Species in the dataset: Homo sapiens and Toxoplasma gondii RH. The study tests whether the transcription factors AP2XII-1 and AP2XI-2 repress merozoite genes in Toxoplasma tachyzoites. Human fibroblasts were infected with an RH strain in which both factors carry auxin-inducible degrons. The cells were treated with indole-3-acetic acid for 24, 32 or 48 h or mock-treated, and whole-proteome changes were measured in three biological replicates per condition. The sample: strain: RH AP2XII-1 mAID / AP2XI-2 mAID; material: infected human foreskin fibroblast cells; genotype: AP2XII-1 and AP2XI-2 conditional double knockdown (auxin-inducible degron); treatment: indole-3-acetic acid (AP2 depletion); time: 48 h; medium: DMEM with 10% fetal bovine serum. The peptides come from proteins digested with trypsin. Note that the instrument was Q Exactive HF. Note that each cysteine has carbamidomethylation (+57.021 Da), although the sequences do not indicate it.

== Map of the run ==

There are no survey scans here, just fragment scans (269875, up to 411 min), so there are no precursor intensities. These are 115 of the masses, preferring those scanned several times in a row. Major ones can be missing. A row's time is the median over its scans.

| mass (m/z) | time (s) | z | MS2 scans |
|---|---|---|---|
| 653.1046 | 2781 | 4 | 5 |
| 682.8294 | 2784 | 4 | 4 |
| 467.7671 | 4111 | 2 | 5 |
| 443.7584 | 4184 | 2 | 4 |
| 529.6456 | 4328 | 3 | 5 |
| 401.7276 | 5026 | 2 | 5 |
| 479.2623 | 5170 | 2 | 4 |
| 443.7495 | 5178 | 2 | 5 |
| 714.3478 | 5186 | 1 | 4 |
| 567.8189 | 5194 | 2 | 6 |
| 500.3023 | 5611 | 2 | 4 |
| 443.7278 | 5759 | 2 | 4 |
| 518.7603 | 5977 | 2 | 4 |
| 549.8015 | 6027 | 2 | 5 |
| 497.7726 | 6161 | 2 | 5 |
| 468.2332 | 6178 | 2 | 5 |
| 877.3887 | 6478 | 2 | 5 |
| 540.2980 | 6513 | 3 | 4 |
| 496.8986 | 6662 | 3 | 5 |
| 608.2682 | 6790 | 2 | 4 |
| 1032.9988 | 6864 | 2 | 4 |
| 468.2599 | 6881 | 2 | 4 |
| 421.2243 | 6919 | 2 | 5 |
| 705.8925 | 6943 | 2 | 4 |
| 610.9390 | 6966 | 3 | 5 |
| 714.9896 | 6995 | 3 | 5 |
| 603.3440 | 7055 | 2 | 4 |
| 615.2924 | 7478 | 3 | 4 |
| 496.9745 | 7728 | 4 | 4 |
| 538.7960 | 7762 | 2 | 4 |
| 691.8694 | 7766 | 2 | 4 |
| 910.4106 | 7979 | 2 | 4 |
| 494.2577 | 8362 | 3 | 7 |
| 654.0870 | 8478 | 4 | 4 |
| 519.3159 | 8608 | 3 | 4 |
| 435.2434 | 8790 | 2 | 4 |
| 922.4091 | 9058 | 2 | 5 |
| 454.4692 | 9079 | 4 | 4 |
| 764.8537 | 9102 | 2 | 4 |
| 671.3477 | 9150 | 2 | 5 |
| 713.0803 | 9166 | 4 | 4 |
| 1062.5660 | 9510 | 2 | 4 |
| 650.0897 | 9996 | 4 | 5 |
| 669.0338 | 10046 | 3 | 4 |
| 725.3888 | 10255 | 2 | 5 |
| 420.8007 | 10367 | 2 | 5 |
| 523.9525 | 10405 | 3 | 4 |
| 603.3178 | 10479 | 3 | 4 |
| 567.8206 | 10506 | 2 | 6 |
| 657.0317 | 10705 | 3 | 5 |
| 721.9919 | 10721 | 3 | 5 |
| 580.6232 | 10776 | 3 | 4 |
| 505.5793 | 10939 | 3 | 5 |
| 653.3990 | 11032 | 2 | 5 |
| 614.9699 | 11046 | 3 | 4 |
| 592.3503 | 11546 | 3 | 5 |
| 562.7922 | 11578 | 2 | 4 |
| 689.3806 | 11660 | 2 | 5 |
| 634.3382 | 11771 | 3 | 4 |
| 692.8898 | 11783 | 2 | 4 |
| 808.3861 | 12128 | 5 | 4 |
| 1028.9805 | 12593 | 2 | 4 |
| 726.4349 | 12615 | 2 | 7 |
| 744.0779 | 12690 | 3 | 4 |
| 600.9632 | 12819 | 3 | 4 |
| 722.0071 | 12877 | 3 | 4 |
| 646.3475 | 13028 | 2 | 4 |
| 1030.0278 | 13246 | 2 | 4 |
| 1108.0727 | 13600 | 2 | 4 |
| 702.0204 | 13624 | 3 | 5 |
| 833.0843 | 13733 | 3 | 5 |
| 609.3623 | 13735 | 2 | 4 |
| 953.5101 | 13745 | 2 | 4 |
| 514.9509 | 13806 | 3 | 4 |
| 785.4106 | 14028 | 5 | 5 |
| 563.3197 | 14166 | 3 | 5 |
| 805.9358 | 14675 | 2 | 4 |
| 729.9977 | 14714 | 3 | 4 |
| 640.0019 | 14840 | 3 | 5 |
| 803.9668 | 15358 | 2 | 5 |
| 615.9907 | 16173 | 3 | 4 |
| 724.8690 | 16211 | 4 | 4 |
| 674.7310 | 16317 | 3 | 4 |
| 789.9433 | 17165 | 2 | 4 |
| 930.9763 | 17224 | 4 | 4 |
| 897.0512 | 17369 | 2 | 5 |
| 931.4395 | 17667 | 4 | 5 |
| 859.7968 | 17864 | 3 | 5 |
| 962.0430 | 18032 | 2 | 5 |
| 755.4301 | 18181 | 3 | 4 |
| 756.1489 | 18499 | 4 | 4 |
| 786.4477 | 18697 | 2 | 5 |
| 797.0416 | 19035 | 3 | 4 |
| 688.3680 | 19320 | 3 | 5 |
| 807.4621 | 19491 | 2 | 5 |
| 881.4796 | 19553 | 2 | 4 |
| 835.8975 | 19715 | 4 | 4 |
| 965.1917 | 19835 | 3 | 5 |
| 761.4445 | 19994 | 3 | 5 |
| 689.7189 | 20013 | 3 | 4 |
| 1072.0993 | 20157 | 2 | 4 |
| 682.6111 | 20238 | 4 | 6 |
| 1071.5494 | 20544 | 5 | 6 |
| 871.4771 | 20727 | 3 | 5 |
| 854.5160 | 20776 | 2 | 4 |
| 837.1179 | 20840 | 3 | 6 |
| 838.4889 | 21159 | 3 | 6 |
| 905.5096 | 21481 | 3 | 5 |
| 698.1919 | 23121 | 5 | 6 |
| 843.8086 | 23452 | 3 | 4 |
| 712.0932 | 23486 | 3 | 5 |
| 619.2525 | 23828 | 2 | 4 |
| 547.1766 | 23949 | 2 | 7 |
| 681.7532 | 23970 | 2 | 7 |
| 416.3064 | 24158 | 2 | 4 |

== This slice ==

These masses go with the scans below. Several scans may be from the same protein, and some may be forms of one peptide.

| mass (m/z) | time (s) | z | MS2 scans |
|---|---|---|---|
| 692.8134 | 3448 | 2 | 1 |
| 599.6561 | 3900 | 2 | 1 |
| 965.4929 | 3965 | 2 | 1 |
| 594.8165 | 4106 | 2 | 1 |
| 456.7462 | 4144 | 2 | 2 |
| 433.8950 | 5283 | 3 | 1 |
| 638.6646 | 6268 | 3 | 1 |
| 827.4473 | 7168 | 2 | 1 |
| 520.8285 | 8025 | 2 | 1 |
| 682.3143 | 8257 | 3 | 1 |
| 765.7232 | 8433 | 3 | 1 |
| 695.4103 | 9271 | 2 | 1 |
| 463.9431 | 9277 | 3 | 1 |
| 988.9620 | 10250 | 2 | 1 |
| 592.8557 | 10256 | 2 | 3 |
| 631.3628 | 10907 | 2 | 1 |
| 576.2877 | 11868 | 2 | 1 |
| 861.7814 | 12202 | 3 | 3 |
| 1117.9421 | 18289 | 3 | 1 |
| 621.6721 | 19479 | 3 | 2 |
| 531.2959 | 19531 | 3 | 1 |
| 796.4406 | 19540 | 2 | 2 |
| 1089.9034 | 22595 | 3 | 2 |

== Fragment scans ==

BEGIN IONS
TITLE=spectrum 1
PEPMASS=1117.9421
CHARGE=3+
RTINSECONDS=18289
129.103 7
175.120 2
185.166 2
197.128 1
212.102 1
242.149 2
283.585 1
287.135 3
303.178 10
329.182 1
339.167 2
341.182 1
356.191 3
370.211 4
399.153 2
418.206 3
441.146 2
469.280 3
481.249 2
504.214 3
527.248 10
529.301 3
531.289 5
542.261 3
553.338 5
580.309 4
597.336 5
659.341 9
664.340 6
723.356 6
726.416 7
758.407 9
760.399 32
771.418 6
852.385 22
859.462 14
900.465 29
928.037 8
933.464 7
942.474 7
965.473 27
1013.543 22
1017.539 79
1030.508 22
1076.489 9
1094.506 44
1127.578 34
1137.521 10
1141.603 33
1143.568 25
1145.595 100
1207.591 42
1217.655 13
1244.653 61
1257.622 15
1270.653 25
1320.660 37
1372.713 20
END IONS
Best match: TKAEVELEIQQINLQLQQVQGTVTQLDQR at M+1
Conf.: 65%
Close rivals: TKAEVELEIQQ[Deamidated]INLQLQQVQGTVTQLDQR [30%]
Source protein: Putative transmembrane protein (BN1205_016920, B9Q5Q9, Toxoplasma gondii)
Identified fragments under the best match: y1 = 175.120, int IQ = 242.149, int QGT = 287.135, y2 = 303.178, int KAE = 329.182, int QIN = 356.191, int IQQ = 370.211, y3 = 418.206, int QINL = 469.280, b5 = 529.301, y4 = 531.289, y5 = 659.341, y6 = 760.399, b7 = 771.418, y7 = 859.462, b8 = 900.465, b9 = 1013.543, y9 = 1017.539, y10-H2O = 1127.578, b10 = 1141.603, y10 = 1145.595, y21-NH3 2+ = 1217.655, y11 = 1244.653, y12 = 1372.713

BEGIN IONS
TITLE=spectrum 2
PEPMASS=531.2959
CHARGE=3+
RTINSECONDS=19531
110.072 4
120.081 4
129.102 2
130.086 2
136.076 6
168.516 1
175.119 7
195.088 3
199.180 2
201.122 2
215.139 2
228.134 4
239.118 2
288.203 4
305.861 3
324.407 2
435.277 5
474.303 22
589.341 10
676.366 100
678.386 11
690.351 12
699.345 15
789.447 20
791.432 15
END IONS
Best match: LESFVNLLSDLSVR
Conf.: 90%
Source protein: Putative transmembrane protein (BN1205_016920, B9Q5Q9, Toxoplasma gondii)
Identified fragments: imm F = 120.081, y1 = 175.119, int LS = 201.122, a2 = 215.139, int NL = 228.134, y4 = 474.303, y5 = 589.341, y6 = 676.366, b6 = 690.351, y7 = 789.447

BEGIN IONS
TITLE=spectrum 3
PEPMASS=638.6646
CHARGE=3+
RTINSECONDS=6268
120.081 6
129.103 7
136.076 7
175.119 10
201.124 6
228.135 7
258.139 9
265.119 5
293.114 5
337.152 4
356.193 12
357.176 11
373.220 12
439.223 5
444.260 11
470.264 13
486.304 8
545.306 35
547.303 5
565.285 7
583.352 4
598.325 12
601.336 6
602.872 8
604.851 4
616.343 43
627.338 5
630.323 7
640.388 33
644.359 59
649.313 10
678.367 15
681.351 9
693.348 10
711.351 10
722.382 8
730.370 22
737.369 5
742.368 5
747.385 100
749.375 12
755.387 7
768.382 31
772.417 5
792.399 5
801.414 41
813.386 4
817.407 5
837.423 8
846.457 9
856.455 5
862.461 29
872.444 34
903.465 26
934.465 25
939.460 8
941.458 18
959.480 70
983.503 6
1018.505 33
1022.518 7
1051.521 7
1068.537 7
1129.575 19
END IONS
Best match: VQEILNQADGVMATAPTR
Conf.: 99%
Source protein: Putative transmembrane protein (BN1205_016920, B9Q5Q9, Toxoplasma gondii)
Identified fragments: y1 = 175.119, b2 = 228.135, y3-NH3 = 356.193, b3 = 357.176, y3 = 373.220, y4 = 444.260, b4 = 470.264, y5 = 545.306, b5 = 583.352, y6 = 616.343, y7 = 747.385, y8 = 846.457, y9 = 903.465, y10 = 1018.505, b10-NH3 = 1051.521, b10 = 1068.537

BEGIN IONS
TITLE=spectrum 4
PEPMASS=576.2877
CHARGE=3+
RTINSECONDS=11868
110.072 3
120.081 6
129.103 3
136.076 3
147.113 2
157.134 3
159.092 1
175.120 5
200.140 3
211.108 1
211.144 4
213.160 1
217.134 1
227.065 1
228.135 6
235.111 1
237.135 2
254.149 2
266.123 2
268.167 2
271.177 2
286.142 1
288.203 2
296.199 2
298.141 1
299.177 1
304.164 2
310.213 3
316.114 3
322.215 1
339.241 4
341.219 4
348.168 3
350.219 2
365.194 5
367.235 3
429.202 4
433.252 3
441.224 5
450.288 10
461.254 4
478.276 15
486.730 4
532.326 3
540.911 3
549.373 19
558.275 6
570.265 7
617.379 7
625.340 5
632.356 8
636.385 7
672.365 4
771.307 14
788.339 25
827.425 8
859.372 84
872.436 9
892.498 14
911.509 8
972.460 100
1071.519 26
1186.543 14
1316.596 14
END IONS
Best match: INLAEDVLAW[Dioxidation]EHER
Conf.: 90%
Source protein: BOS complex subunit NCLN (NCLN, Q969V3, Homo sapiens)
Identified fragments: imm H = 110.072, imm W = 159.092, y1 = 175.120, a2 = 200.140, b2-NH3 = 211.108, int VL = 213.160, b2 = 228.135, y2 = 304.164, int AED = 316.114, b3 = 341.219, int LAED = 429.202, y3 = 441.224, y7 2+ = 486.730, y4 = 570.265, y5-NH3 = 771.307, y5 = 788.339, y6 = 859.372, y7 = 972.460, y8 = 1071.519, y9 = 1186.543

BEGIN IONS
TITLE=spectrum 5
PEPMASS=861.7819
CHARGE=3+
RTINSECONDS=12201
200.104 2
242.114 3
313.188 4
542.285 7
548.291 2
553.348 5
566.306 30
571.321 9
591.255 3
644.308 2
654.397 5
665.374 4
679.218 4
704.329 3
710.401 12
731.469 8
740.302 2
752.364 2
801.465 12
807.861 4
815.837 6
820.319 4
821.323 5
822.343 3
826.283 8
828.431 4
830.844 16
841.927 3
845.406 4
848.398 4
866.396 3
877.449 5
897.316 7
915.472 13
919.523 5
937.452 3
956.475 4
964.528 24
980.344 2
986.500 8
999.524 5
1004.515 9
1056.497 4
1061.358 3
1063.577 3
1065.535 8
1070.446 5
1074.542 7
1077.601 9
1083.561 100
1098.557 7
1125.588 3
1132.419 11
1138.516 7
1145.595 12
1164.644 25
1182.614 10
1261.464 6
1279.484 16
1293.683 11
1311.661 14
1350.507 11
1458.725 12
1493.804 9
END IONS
Best match: GAALINDALGTQFEVPASYVPHNAK
Conf.: 90%
Source protein: Putative transmembrane protein (BN1205_016920, B9Q5Q9, Toxoplasma gondii)
Identified fragments: b3 = 200.104, b4 = 313.188, y10 2+ = 542.285, y5 = 566.306, y6 = 665.374, y7 = 828.431, y8 = 915.472, y18-NH3 2+ = 956.475, y9 = 986.500, y10-H2O = 1065.535, y10 = 1083.561, b12 = 1125.588, y11 = 1182.614, y12 = 1311.661, y13 = 1458.725

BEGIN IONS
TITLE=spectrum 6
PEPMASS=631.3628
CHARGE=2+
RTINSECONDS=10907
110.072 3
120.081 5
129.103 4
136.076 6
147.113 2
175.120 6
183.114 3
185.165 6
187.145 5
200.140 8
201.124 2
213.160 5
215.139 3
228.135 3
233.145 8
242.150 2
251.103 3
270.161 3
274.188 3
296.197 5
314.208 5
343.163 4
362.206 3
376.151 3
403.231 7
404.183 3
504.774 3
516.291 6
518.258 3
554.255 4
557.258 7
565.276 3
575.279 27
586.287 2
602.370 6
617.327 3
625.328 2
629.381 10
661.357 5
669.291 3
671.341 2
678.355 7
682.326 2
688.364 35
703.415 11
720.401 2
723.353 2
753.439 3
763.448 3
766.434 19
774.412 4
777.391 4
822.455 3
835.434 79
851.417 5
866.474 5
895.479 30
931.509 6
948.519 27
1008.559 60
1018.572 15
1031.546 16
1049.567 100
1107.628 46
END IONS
Best match: LVTLFLGDEVR
Conf.: 99%
Source protein: Putative transmembrane protein (BN1205_016920, B9Q5Q9, Toxoplasma gondii)
Identified fragments: imm F = 120.081, y1 = 175.120, int VT-H2O = 183.114, a2 = 185.165, int TL-CO = 187.145, int VT = 201.124, b2 = 213.160, int TL = 215.139, y2 = 274.188, b3-H2O = 296.197, b3 = 314.208, int TLF = 362.206, y3 = 403.231, y4 = 518.258, y5 = 575.279, y6-NH3 = 671.341, y6 = 688.364, y7 = 835.434, y8 = 948.519, y9-H2O = 1031.546, y9 = 1049.567
Probably mixed in: NLDVDNLVIEHIQVNR (3+), giving b2 = 228.135, b3 = 343.163, y4 = 516.291, b5 = 557.258, y6 = 766.434, y7 = 895.479, y8 = 1008.559, y9 = 1107.628

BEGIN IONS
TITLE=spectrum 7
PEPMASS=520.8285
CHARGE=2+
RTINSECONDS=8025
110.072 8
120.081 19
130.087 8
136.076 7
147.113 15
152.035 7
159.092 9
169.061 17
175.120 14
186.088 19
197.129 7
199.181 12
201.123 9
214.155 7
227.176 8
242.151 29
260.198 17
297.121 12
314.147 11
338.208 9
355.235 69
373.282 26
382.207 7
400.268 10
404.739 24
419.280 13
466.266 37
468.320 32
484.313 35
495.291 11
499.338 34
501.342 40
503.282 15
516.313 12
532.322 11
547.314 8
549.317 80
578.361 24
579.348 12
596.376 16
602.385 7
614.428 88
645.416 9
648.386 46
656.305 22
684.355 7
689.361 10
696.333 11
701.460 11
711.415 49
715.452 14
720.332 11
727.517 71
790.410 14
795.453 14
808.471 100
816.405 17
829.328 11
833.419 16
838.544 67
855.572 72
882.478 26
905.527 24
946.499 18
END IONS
Best match: GQQLLQLIK
Conf.: 99%
Source protein: Putative transmembrane protein (BN1205_016920, B9Q5Q9, Toxoplasma gondii)
Identified fragments: y1-NH3 = 130.087, y1 = 147.113, b2-NH3 = 169.061, b2 = 186.088, y2 = 260.198, b3-NH3 = 297.121, b3 = 314.147, int QLL = 355.235, y3 = 373.282, int LLQL = 468.320, y4-NH3 = 484.313, y4 = 501.342, y5 = 614.428, y6 = 727.517, y7-NH3 = 838.544, y7 = 855.572

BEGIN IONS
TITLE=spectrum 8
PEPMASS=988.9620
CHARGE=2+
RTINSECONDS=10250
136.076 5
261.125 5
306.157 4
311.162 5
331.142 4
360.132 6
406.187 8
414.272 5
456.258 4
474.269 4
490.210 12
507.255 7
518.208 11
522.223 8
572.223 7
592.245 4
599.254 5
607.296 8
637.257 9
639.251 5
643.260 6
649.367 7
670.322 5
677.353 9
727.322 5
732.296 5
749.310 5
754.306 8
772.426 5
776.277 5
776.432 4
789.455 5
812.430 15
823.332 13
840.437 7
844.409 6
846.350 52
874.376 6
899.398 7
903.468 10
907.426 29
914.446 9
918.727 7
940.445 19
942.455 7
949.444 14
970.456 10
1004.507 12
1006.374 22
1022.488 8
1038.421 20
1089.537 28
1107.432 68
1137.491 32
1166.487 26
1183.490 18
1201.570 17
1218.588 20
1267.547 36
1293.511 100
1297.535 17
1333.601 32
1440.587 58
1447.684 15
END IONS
Best match: AVCAQLDEFEEEVTHAK at M+1
Conf.: 70%
Source protein: Putative transmembrane protein (BN1205_016920, B9Q5Q9, Toxoplasma gondii), if the peptide is right
Identified fragments: b3 = 331.142, y4 = 456.258, y8 = 942.455, y9 = 1089.537, y11 = 1333.601

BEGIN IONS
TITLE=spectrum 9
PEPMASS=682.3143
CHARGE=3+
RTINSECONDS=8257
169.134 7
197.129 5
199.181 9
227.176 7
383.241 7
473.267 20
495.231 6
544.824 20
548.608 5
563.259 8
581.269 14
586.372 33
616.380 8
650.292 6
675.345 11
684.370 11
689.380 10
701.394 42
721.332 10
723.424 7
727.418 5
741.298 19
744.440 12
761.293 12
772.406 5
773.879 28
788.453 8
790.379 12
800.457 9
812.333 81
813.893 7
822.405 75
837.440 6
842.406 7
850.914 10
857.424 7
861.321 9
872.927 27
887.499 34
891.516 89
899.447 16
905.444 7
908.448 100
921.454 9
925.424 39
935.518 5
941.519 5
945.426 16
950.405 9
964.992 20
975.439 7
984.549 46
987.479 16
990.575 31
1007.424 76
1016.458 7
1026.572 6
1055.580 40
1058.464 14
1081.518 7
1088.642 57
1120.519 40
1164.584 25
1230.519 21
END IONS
Best match: N[Deamidated]GAHSICAILGCDYEHVK
Conf.: 95%
Source protein: Putative transmembrane protein (BN1205_016920, B9Q5Q9, Toxoplasma gondii)
Identified fragments: y3 = 383.241, b6-H2O = 563.259, b6 = 581.269, y5 = 675.345, b7 = 741.298, y6 = 790.379, b8 = 812.333, b9 = 925.424, y7 = 950.405, y8 = 1007.424, y9 = 1120.519

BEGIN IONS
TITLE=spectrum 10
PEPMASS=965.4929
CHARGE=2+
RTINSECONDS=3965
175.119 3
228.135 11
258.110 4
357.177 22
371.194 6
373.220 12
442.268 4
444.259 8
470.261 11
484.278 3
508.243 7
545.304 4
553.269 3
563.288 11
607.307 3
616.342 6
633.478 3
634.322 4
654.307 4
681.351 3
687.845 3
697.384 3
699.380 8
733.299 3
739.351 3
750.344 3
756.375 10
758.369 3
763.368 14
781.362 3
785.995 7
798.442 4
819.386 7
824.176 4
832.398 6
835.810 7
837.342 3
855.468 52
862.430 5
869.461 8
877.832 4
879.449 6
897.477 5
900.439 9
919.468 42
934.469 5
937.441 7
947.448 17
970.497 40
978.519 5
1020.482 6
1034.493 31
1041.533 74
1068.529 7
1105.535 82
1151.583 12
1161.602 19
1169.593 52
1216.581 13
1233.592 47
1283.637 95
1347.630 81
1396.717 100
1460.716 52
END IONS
Relative to scan 3, this peptide measures about 16.00 Da heavier. Recurring here: scan 3's b3, b4, b10, y1, y3, y4, y5 and y6. Shifted by that mass: scan 3's y9 to 919.468, y10 to 1034.493.
Best match: VQEILNQADGVM[Oxidation]ATAPTR
Conf.: 99%
Source protein: Putative transmembrane protein (BN1205_016920, B9Q5Q9, Toxoplasma gondii)
Identified fragments: y1 = 175.119, b2 = 228.135, int QE = 258.110, b3 = 357.177, int QEI = 371.194, y3 = 373.220, a4 = 442.268, y4 = 444.259, b4 = 470.261, int QEIL = 484.278, y5 = 545.304, y11 2+ = 553.269, y6 = 616.342, b6 = 697.384, y7-CH4SO = 699.380, y8-CH4SO = 798.442, y9-CH4SO = 855.468, b8-NH3 = 879.449, y9 = 919.468, y10-CH4SO = 970.497, y10 = 1034.493, y11-CH4SO = 1041.533, b10 = 1068.529, y11 = 1105.535, y12-CH4SO = 1169.593, y12 = 1233.592, y13-CH4SO = 1283.637, y13 = 1347.630, y14-CH4SO = 1396.717, y14 = 1460.716

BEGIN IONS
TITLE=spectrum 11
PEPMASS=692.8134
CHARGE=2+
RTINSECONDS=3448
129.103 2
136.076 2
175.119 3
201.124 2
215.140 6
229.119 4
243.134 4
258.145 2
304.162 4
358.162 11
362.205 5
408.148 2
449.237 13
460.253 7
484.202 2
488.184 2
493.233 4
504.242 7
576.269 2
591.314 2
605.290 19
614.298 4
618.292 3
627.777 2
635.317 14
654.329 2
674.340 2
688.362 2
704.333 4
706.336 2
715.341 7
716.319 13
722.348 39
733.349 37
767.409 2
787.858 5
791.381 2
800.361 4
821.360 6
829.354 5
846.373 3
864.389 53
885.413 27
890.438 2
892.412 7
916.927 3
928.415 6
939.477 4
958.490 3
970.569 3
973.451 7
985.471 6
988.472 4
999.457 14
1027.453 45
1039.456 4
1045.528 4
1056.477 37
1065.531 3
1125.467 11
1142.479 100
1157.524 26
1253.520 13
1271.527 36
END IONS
Best match: LEDYMQTAEER
Conf.: 90%
Source protein: Putative transmembrane protein (BN1205_016920, B9Q5Q9, Toxoplasma gondii)
Identified fragments: imm Y = 136.076, y1 = 175.119, a2 = 215.140, b2 = 243.134, y2 = 304.162, b3 = 358.162, y4 = 504.242, y5 = 605.290, y6-H2O = 715.341, y6-NH3 = 716.319, y6 = 733.349, y7-H2O = 846.373, y7 = 864.389, y8 = 1027.453, y9 = 1142.479, y10-H2O = 1253.520, y10 = 1271.527

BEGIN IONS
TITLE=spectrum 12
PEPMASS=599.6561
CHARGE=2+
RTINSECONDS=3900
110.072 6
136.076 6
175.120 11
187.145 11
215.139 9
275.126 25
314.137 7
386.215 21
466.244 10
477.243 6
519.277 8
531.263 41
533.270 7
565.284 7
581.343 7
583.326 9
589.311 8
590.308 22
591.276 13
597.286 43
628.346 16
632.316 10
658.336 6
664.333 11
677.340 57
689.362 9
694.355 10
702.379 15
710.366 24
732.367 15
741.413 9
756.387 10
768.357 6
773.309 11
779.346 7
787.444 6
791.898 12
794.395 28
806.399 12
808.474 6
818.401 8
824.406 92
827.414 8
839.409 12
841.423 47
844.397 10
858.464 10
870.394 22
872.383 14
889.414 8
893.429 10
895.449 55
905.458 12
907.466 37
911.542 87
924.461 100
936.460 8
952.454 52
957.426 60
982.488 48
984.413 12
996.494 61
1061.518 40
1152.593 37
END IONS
Best match: no reliable match

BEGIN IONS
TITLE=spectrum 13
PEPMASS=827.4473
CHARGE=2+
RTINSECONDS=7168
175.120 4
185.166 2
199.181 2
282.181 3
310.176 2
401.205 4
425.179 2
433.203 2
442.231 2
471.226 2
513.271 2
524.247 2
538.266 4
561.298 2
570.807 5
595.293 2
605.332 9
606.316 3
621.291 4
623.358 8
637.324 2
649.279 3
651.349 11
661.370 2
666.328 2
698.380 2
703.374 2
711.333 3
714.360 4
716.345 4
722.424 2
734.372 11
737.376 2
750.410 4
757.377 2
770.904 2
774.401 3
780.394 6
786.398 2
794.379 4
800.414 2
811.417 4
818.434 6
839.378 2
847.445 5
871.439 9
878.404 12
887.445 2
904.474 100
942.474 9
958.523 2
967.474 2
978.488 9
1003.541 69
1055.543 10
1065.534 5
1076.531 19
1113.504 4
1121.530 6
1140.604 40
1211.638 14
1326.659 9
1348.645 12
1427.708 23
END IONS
Best match: LLTDAHVGIETLTDR
Conf.: 99%
Source protein: Putative transmembrane protein (BN1205_016920, B9Q5Q9, Toxoplasma gondii)
Identified fragments: y1 = 175.120, a2 = 199.181, int TDAH = 425.179, y10 2+ = 570.807, y5 = 605.332, y11 2+ = 606.316, b6 = 651.349, y13 2+ = 714.360, y6-H2O = 716.345, a7 = 722.424, y6 = 734.372, b7 = 750.410, y14 2+ = 770.904, p-H2O 2+ = 818.434, y7 = 847.445, y8-NH3 = 887.445, y8 = 904.474, y9 = 1003.541, y10 = 1140.604, y11 = 1211.638, y12 = 1326.659, y13 = 1427.708
Probably mixed in: VTAEVVLAHLGGGSTSR (2+), giving b4 = 401.205, y7 = 621.291, y9 = 871.439, y10 = 942.474

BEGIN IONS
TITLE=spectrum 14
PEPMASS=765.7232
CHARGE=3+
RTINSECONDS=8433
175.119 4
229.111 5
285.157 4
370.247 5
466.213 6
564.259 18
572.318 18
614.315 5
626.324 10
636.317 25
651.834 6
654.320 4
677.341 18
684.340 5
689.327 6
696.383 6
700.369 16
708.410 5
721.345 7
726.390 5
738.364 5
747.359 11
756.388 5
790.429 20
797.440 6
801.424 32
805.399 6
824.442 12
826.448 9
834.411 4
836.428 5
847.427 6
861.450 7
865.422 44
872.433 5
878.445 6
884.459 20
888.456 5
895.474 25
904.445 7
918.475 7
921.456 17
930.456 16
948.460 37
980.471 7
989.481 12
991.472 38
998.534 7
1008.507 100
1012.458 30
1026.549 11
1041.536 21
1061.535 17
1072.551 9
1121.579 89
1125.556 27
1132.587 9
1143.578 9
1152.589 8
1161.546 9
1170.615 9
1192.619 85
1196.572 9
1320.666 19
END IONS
Best match: GGLGLTGGLAGSSAALM[Oxidation]TQGIM[Oxidation]GSR
Conf.: 90%
Source protein: Putative transmembrane protein (BN1205_016920, B9Q5Q9, Toxoplasma gondii)
Identified fragments: y1 = 175.119, b4 = 285.157, y4 = 466.213, y6-CH4SO = 572.318, y6 = 636.317, b9-H2O = 708.410, y14 2+ = 721.345, y7-NH3 = 747.359, y8-CH4SO = 801.424, y8 = 865.422, y9-CH4SO = 948.460, y9 = 1012.458, y10 = 1125.556, y11-CH4SO = 1132.587, b15-H2O = 1152.589, b15 = 1170.615, y11 = 1196.572

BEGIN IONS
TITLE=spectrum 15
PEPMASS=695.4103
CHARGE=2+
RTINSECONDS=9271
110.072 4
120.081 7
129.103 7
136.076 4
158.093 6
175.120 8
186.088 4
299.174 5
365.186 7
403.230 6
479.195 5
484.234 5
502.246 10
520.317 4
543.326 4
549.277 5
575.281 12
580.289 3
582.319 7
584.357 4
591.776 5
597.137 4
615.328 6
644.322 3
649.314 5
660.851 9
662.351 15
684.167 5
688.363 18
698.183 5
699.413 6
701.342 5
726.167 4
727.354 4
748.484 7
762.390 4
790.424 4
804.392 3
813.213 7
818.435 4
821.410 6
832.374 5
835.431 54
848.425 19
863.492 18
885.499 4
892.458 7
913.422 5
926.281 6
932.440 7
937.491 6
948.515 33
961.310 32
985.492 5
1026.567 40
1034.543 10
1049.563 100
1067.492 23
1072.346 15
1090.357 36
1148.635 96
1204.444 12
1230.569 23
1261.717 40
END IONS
Against scan 6, the neutral mass is about 128.10 Da heavier. Shared peaks include that scan's y1, y3, y5, y6, y7, y8 and y9.
Best match: KLVTLFLGDEVR
Conf.: 99%
Source protein: Putative transmembrane protein (BN1205_016920, B9Q5Q9, Toxoplasma gondii)
Identified fragments: imm F = 120.081, y1-NH3 = 158.093, y1 = 175.120, y3 = 403.230, y5 = 575.281, y6 = 688.363, y7 = 835.431, y8 = 948.515, y9 = 1049.563, y10 = 1148.635, y11 = 1261.717

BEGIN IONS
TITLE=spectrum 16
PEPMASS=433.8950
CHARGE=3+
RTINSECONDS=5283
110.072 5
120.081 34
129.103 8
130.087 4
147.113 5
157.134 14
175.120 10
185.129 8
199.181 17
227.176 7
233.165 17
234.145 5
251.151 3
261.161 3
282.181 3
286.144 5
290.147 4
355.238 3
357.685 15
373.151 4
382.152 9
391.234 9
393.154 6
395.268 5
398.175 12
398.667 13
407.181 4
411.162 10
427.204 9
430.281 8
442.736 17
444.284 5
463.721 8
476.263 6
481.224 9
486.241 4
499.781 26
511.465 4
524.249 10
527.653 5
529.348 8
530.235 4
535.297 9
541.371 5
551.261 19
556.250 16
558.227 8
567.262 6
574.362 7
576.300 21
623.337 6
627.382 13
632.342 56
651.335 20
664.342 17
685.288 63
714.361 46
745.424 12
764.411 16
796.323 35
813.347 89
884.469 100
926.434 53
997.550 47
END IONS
Best match: FLLLQEEHDR
Conf.: 99%
Source protein: Putative transmembrane protein (BN1205_016920, B9Q5Q9, Toxoplasma gondii)
Identified fragments: imm H = 110.072, imm F = 120.081, y1 = 175.120, a2 = 233.165, b2 = 261.161, y2 = 290.147, int LLQ = 355.238, y6-H2O 2+ = 398.175, y6-NH3 2+ = 398.667, y6 2+ = 407.181, y3 = 427.204, y7 2+ = 463.721, y4 = 556.250, y5 = 685.288, y6-NH3 = 796.323, y6 = 813.347, y7 = 926.434

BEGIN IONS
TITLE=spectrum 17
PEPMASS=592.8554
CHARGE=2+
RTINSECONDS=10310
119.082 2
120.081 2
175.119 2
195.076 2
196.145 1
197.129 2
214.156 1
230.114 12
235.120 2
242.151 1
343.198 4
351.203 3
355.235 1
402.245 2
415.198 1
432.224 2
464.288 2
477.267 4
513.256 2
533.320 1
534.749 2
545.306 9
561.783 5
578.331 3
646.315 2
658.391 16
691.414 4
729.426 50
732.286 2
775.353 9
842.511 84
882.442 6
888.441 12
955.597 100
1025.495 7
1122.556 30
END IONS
Best match: TQILALLQER
Conf.: 99%
Source protein: Putative transmembrane protein (BN1205_016920, B9Q5Q9, Toxoplasma gondii)
Identified fragments: y1 = 175.119, int QI-CO = 214.156, b2 = 230.114, int QI = 242.151, b3 = 343.198, int QIL = 355.235, y3-NH3 = 415.198, y3 = 432.224, y9-H2O 2+ = 533.320, y4 = 545.306, y5 = 658.391, y6 = 729.426, y7 = 842.511, y8 = 955.597
Probably mixed in: SPLLQLPHIEEDNLR (3+), giving y3 = 402.245, y5 = 646.315, y7 = 888.441, y9 = 1122.556

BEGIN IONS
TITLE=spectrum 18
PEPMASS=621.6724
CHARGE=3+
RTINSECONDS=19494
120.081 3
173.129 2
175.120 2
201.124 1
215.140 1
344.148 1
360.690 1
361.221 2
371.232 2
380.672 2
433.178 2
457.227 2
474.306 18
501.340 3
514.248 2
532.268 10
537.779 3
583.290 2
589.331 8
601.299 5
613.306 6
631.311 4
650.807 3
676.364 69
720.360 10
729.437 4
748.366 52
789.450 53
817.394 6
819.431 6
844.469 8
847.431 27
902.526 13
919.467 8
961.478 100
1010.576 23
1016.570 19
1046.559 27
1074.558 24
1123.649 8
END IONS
Compared with scan 2, the neutral mass is about 271.13 Da heavier. The peaks in common include that scan's y1, y4, y5, y6 and y7. Shifted by that mass: scan 2's b6 to 961.478 (b8 here).
Best match: DRLESFVNLLSDLSVR
Conf.: 99%
Source protein: Putative transmembrane protein (BN1205_016920, B9Q5Q9, Toxoplasma gondii)
Identified fragments: imm F = 120.081, int LS-CO = 173.129, y1 = 175.120, int LS = 201.124, y3 = 361.221, y4 = 474.306, b9 2+ = 537.779, b5-H2O = 583.290, y5 = 589.331, b5 = 601.299, y6 = 676.364, b6 = 748.366, y7 = 789.450, b7 = 847.431, y8 = 902.526, b8 = 961.478, y9 = 1016.570, b9 = 1074.558

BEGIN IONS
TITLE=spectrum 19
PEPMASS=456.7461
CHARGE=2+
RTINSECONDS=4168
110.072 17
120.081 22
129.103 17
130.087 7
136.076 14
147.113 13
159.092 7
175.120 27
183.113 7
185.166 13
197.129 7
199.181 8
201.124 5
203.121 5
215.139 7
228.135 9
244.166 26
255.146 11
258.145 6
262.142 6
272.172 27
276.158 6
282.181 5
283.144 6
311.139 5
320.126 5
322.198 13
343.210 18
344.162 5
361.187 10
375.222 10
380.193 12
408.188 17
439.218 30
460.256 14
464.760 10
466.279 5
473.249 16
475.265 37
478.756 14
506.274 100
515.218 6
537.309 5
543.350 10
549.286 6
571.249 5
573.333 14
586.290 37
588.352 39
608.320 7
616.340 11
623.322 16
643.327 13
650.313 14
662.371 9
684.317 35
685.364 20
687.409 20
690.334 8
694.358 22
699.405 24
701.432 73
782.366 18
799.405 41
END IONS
Best match: LNVFYEK
Conf.: 99%
Source protein: Putative transmembrane protein (BN1205_016920, B9Q5Q9, Toxoplasma gondii)
Identified fragments: imm F = 120.081, y1-H2O = 129.103, y1-NH3 = 130.087, imm Y = 136.076, y1 = 147.113, b2 = 228.135, y2-H2O = 258.145, y2 = 276.158, int NVF = 361.187, y3 = 439.218, y4 = 586.290, y5 = 685.364, y6-NH3 = 782.366, y6 = 799.405

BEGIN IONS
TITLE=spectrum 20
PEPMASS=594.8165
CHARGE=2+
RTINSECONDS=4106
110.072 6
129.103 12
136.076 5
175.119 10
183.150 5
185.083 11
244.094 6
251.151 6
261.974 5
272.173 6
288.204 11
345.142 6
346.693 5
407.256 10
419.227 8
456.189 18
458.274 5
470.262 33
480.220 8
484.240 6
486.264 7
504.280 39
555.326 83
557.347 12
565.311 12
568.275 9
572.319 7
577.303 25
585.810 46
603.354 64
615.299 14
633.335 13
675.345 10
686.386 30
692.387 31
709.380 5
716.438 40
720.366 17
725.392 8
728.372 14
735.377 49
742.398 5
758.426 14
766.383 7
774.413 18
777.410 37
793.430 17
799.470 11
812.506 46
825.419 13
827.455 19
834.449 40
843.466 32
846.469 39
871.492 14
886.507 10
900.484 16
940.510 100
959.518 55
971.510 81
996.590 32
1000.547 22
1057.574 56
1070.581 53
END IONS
Best match: QTDQLVSELR
Conf.: 99%
Source protein: Putative transmembrane protein (BN1205_016920, B9Q5Q9, Toxoplasma gondii)
Identified fragments: y1 = 175.119, y2 = 288.204, b3 = 345.142, y4-H2O = 486.264, y4 = 504.280, b5-H2O = 568.275, p-H2O 2+ = 585.810, y5 = 603.354, y6 = 716.438, y8 = 959.518
Probably mixed in: KVPGDTIVHVYVNPSR (3+), giving y5 = 572.319, y6 = 735.377, y7 = 834.449, y8 = 971.510, y9 = 1070.581

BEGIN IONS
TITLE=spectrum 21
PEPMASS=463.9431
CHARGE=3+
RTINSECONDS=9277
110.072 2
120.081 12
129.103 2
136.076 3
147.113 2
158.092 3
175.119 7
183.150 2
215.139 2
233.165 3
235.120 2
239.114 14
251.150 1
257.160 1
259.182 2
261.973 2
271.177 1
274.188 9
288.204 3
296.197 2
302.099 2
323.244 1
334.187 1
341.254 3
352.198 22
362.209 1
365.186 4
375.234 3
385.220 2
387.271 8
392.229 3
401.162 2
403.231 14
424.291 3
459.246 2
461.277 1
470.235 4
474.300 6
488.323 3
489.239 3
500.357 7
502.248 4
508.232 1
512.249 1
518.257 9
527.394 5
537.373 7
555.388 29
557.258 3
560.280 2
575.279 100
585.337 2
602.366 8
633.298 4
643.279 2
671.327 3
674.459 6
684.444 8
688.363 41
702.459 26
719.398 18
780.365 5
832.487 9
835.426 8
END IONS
Same neutral mass as scan 15, at another charge and at about the same time. The peaks in common include that scan's y1, y3, y5, y6 and y7.
Best match: KLVTLFLGDEVR
Conf.: 99%
Source protein: Putative transmembrane protein (BN1205_016920, B9Q5Q9, Toxoplasma gondii)
Identified fragments: imm F = 120.081, y1-NH3 = 158.092, y1 = 175.119, int TL = 215.139, y2-NH3 = 257.160, y2 = 274.188, int GDE = 302.099, b3-H2O = 323.244, b3 = 341.254, int TLF = 362.209, y3-H2O = 385.220, y3 = 403.231, b4-H2O = 424.291, int VTLF = 461.277, y4 = 518.257, a5 = 527.394, b5-H2O = 537.373, b5 = 555.388, y5 = 575.279, a6 = 674.459, b6-H2O = 684.444, y6 = 688.363, b6 = 702.459, y7 = 835.426

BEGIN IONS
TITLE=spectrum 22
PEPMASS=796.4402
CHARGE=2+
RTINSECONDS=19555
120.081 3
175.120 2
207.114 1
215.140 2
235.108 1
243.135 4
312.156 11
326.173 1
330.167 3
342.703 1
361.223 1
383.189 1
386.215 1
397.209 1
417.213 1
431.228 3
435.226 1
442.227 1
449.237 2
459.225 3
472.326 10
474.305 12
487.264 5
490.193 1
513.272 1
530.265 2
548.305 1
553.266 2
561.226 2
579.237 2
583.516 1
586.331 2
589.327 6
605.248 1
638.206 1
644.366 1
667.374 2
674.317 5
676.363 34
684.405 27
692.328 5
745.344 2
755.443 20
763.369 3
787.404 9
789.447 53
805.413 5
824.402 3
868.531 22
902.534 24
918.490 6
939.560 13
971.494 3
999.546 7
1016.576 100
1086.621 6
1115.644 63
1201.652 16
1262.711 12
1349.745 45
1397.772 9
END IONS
The same neutral mass as scan 2, in a different charge state and at about the same time. The peaks in common include scan 2's y1, y4, y5, y6 and y7.
Best match: LESFVNLLSDLSVR
Conf.: 99%
Source protein: Putative transmembrane protein (BN1205_016920, B9Q5Q9, Toxoplasma gondii)
Identified fragments: imm F = 120.081, y1 = 175.120, int SF-CO = 207.114, a2 = 215.140, int SF = 235.108, b2 = 243.135, b3-H2O = 312.156, b3 = 330.167, y3 = 361.223, b4-H2O = 459.225, y4 = 474.305, y5 = 589.327, y6 = 676.363, y7 = 789.447, y8 = 902.534, y9-NH3 = 999.546, y9 = 1016.576, y10 = 1115.644, y11 = 1262.711, y12 = 1349.745
Probably mixed in: IISYADAALAPVDFALAPDLAIR (3+), giving y4 = 472.326, b5 = 548.305, y6 = 684.405, y7 = 755.443, b8 = 805.413, y8 = 868.531, b9 = 918.490, y9 = 939.560, y11 = 1201.652

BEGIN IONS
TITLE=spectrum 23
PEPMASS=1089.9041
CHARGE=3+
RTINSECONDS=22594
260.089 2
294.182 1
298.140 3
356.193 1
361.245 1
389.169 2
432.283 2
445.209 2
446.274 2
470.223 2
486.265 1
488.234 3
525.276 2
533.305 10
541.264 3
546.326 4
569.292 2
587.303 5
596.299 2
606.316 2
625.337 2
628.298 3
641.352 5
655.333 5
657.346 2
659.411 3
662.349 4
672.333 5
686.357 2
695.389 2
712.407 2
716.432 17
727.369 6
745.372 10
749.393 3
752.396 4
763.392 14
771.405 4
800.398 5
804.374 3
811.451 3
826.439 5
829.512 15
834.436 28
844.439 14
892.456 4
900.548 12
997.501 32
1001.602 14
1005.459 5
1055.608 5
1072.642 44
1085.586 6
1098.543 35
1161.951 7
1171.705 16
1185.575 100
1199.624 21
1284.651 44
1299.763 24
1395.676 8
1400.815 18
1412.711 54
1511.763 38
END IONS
Best match: TTGEVVSAVLQNPEAFLVQVSTYATESGTLR
Conf.: 99%
Source protein: Putative transmembrane protein (BN1205_016920, B9Q5Q9, Toxoplasma gondii)
Identified fragments: int PEA = 298.140, int LQN = 356.193, b4 = 389.169, int PEAF = 445.209, y4 = 446.274, b5-H2O = 470.223, b5 = 488.234, y5 = 533.305, y10-NH3 2+ = 541.264, b6-H2O = 569.292, b6 = 587.303, y6 = 662.349, b8-H2O = 727.369, b8 = 745.372, y7 = 763.392, b9-H2O = 826.439, y8 = 834.436, b9 = 844.439, y9 = 997.501, b11 = 1085.586, y10 = 1098.543, y11 = 1185.575, b12 = 1199.624, y12 = 1284.651, y13-NH3 = 1395.676, y13 = 1412.711, y14 = 1511.763

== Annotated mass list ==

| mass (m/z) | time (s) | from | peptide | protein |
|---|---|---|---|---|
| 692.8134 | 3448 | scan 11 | LEDYMQTAEER | Putative transmembrane protein (B9Q5Q9) |
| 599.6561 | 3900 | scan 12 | unlabelled | - |
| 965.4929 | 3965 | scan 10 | VQEILNQADGVM[Oxidation]ATAPTR | Putative transmembrane protein (B9Q5Q9) |
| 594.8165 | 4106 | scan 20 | QTDQLVSELR | Putative transmembrane protein (B9Q5Q9) |
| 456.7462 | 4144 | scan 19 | LNVFYEK | Putative transmembrane protein (B9Q5Q9) |
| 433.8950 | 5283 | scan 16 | FLLLQEEHDR | Putative transmembrane protein (B9Q5Q9) |
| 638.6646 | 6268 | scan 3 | VQEILNQADGVMATAPTR | Putative transmembrane protein (B9Q5Q9) |
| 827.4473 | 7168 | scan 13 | LLTDAHVGIETLTDR | Putative transmembrane protein (B9Q5Q9) |
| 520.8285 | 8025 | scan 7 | GQQLLQLIK | Putative transmembrane protein (B9Q5Q9) |
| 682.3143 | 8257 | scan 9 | N[Deamidated]GAHSICAILGCDYEHVK | Putative transmembrane protein (B9Q5Q9) |
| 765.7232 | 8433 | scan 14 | GGLGLTGGLAGSSAALM[Oxidation]TQGIM[Oxidation]GSR | Putative transmembrane protein (B9Q5Q9) |
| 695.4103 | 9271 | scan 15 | KLVTLFLGDEVR | Putative transmembrane protein (B9Q5Q9) |
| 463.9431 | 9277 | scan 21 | KLVTLFLGDEVR | Putative transmembrane protein (B9Q5Q9) |
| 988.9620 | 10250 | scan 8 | AVCAQLDEFEEEVTHAK at M+1 (uncertain) | Putative transmembrane protein (B9Q5Q9), if the peptide is right |
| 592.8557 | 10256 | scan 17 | TQILALLQER | Putative transmembrane protein (B9Q5Q9) |
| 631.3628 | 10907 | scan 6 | LVTLFLGDEVR | Putative transmembrane protein (B9Q5Q9) |
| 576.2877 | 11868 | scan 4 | INLAEDVLAW[Dioxidation]EHER | NCLN |
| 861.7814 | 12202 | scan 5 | GAALINDALGTQFEVPASYVPHNAK | Putative transmembrane protein (B9Q5Q9) |
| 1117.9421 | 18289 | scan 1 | TKAEVELEIQQINLQLQQVQGTVTQLDQR at M+1 (uncertain) | Putative transmembrane protein (B9Q5Q9) |
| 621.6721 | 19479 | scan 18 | DRLESFVNLLSDLSVR | Putative transmembrane protein (B9Q5Q9) |
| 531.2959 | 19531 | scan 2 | LESFVNLLSDLSVR | Putative transmembrane protein (B9Q5Q9) |
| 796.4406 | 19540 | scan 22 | LESFVNLLSDLSVR | Putative transmembrane protein (B9Q5Q9) |
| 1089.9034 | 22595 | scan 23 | TTGEVVSAVLQNPEAFLVQVSTYATESGTLR | Putative transmembrane protein (B9Q5Q9) |

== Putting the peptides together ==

- Scans 1, 2, 3, 5, 6, 7, 9, 10, 11, 13, 14, 15, 16, 17, 18, 19, 20, 21, 22 and 23: 17 peptides of Putative transmembrane protein (BN1205_016920, B9Q5Q9, Toxoplasma gondii). These scans cover residues 57-74, 126-150, 217-236, 270-284, 295-301, 353-370, 385-433, 468-498, 561-569, 618-646 and 783-807 of its 865 residues. Scan 8 may belong here too.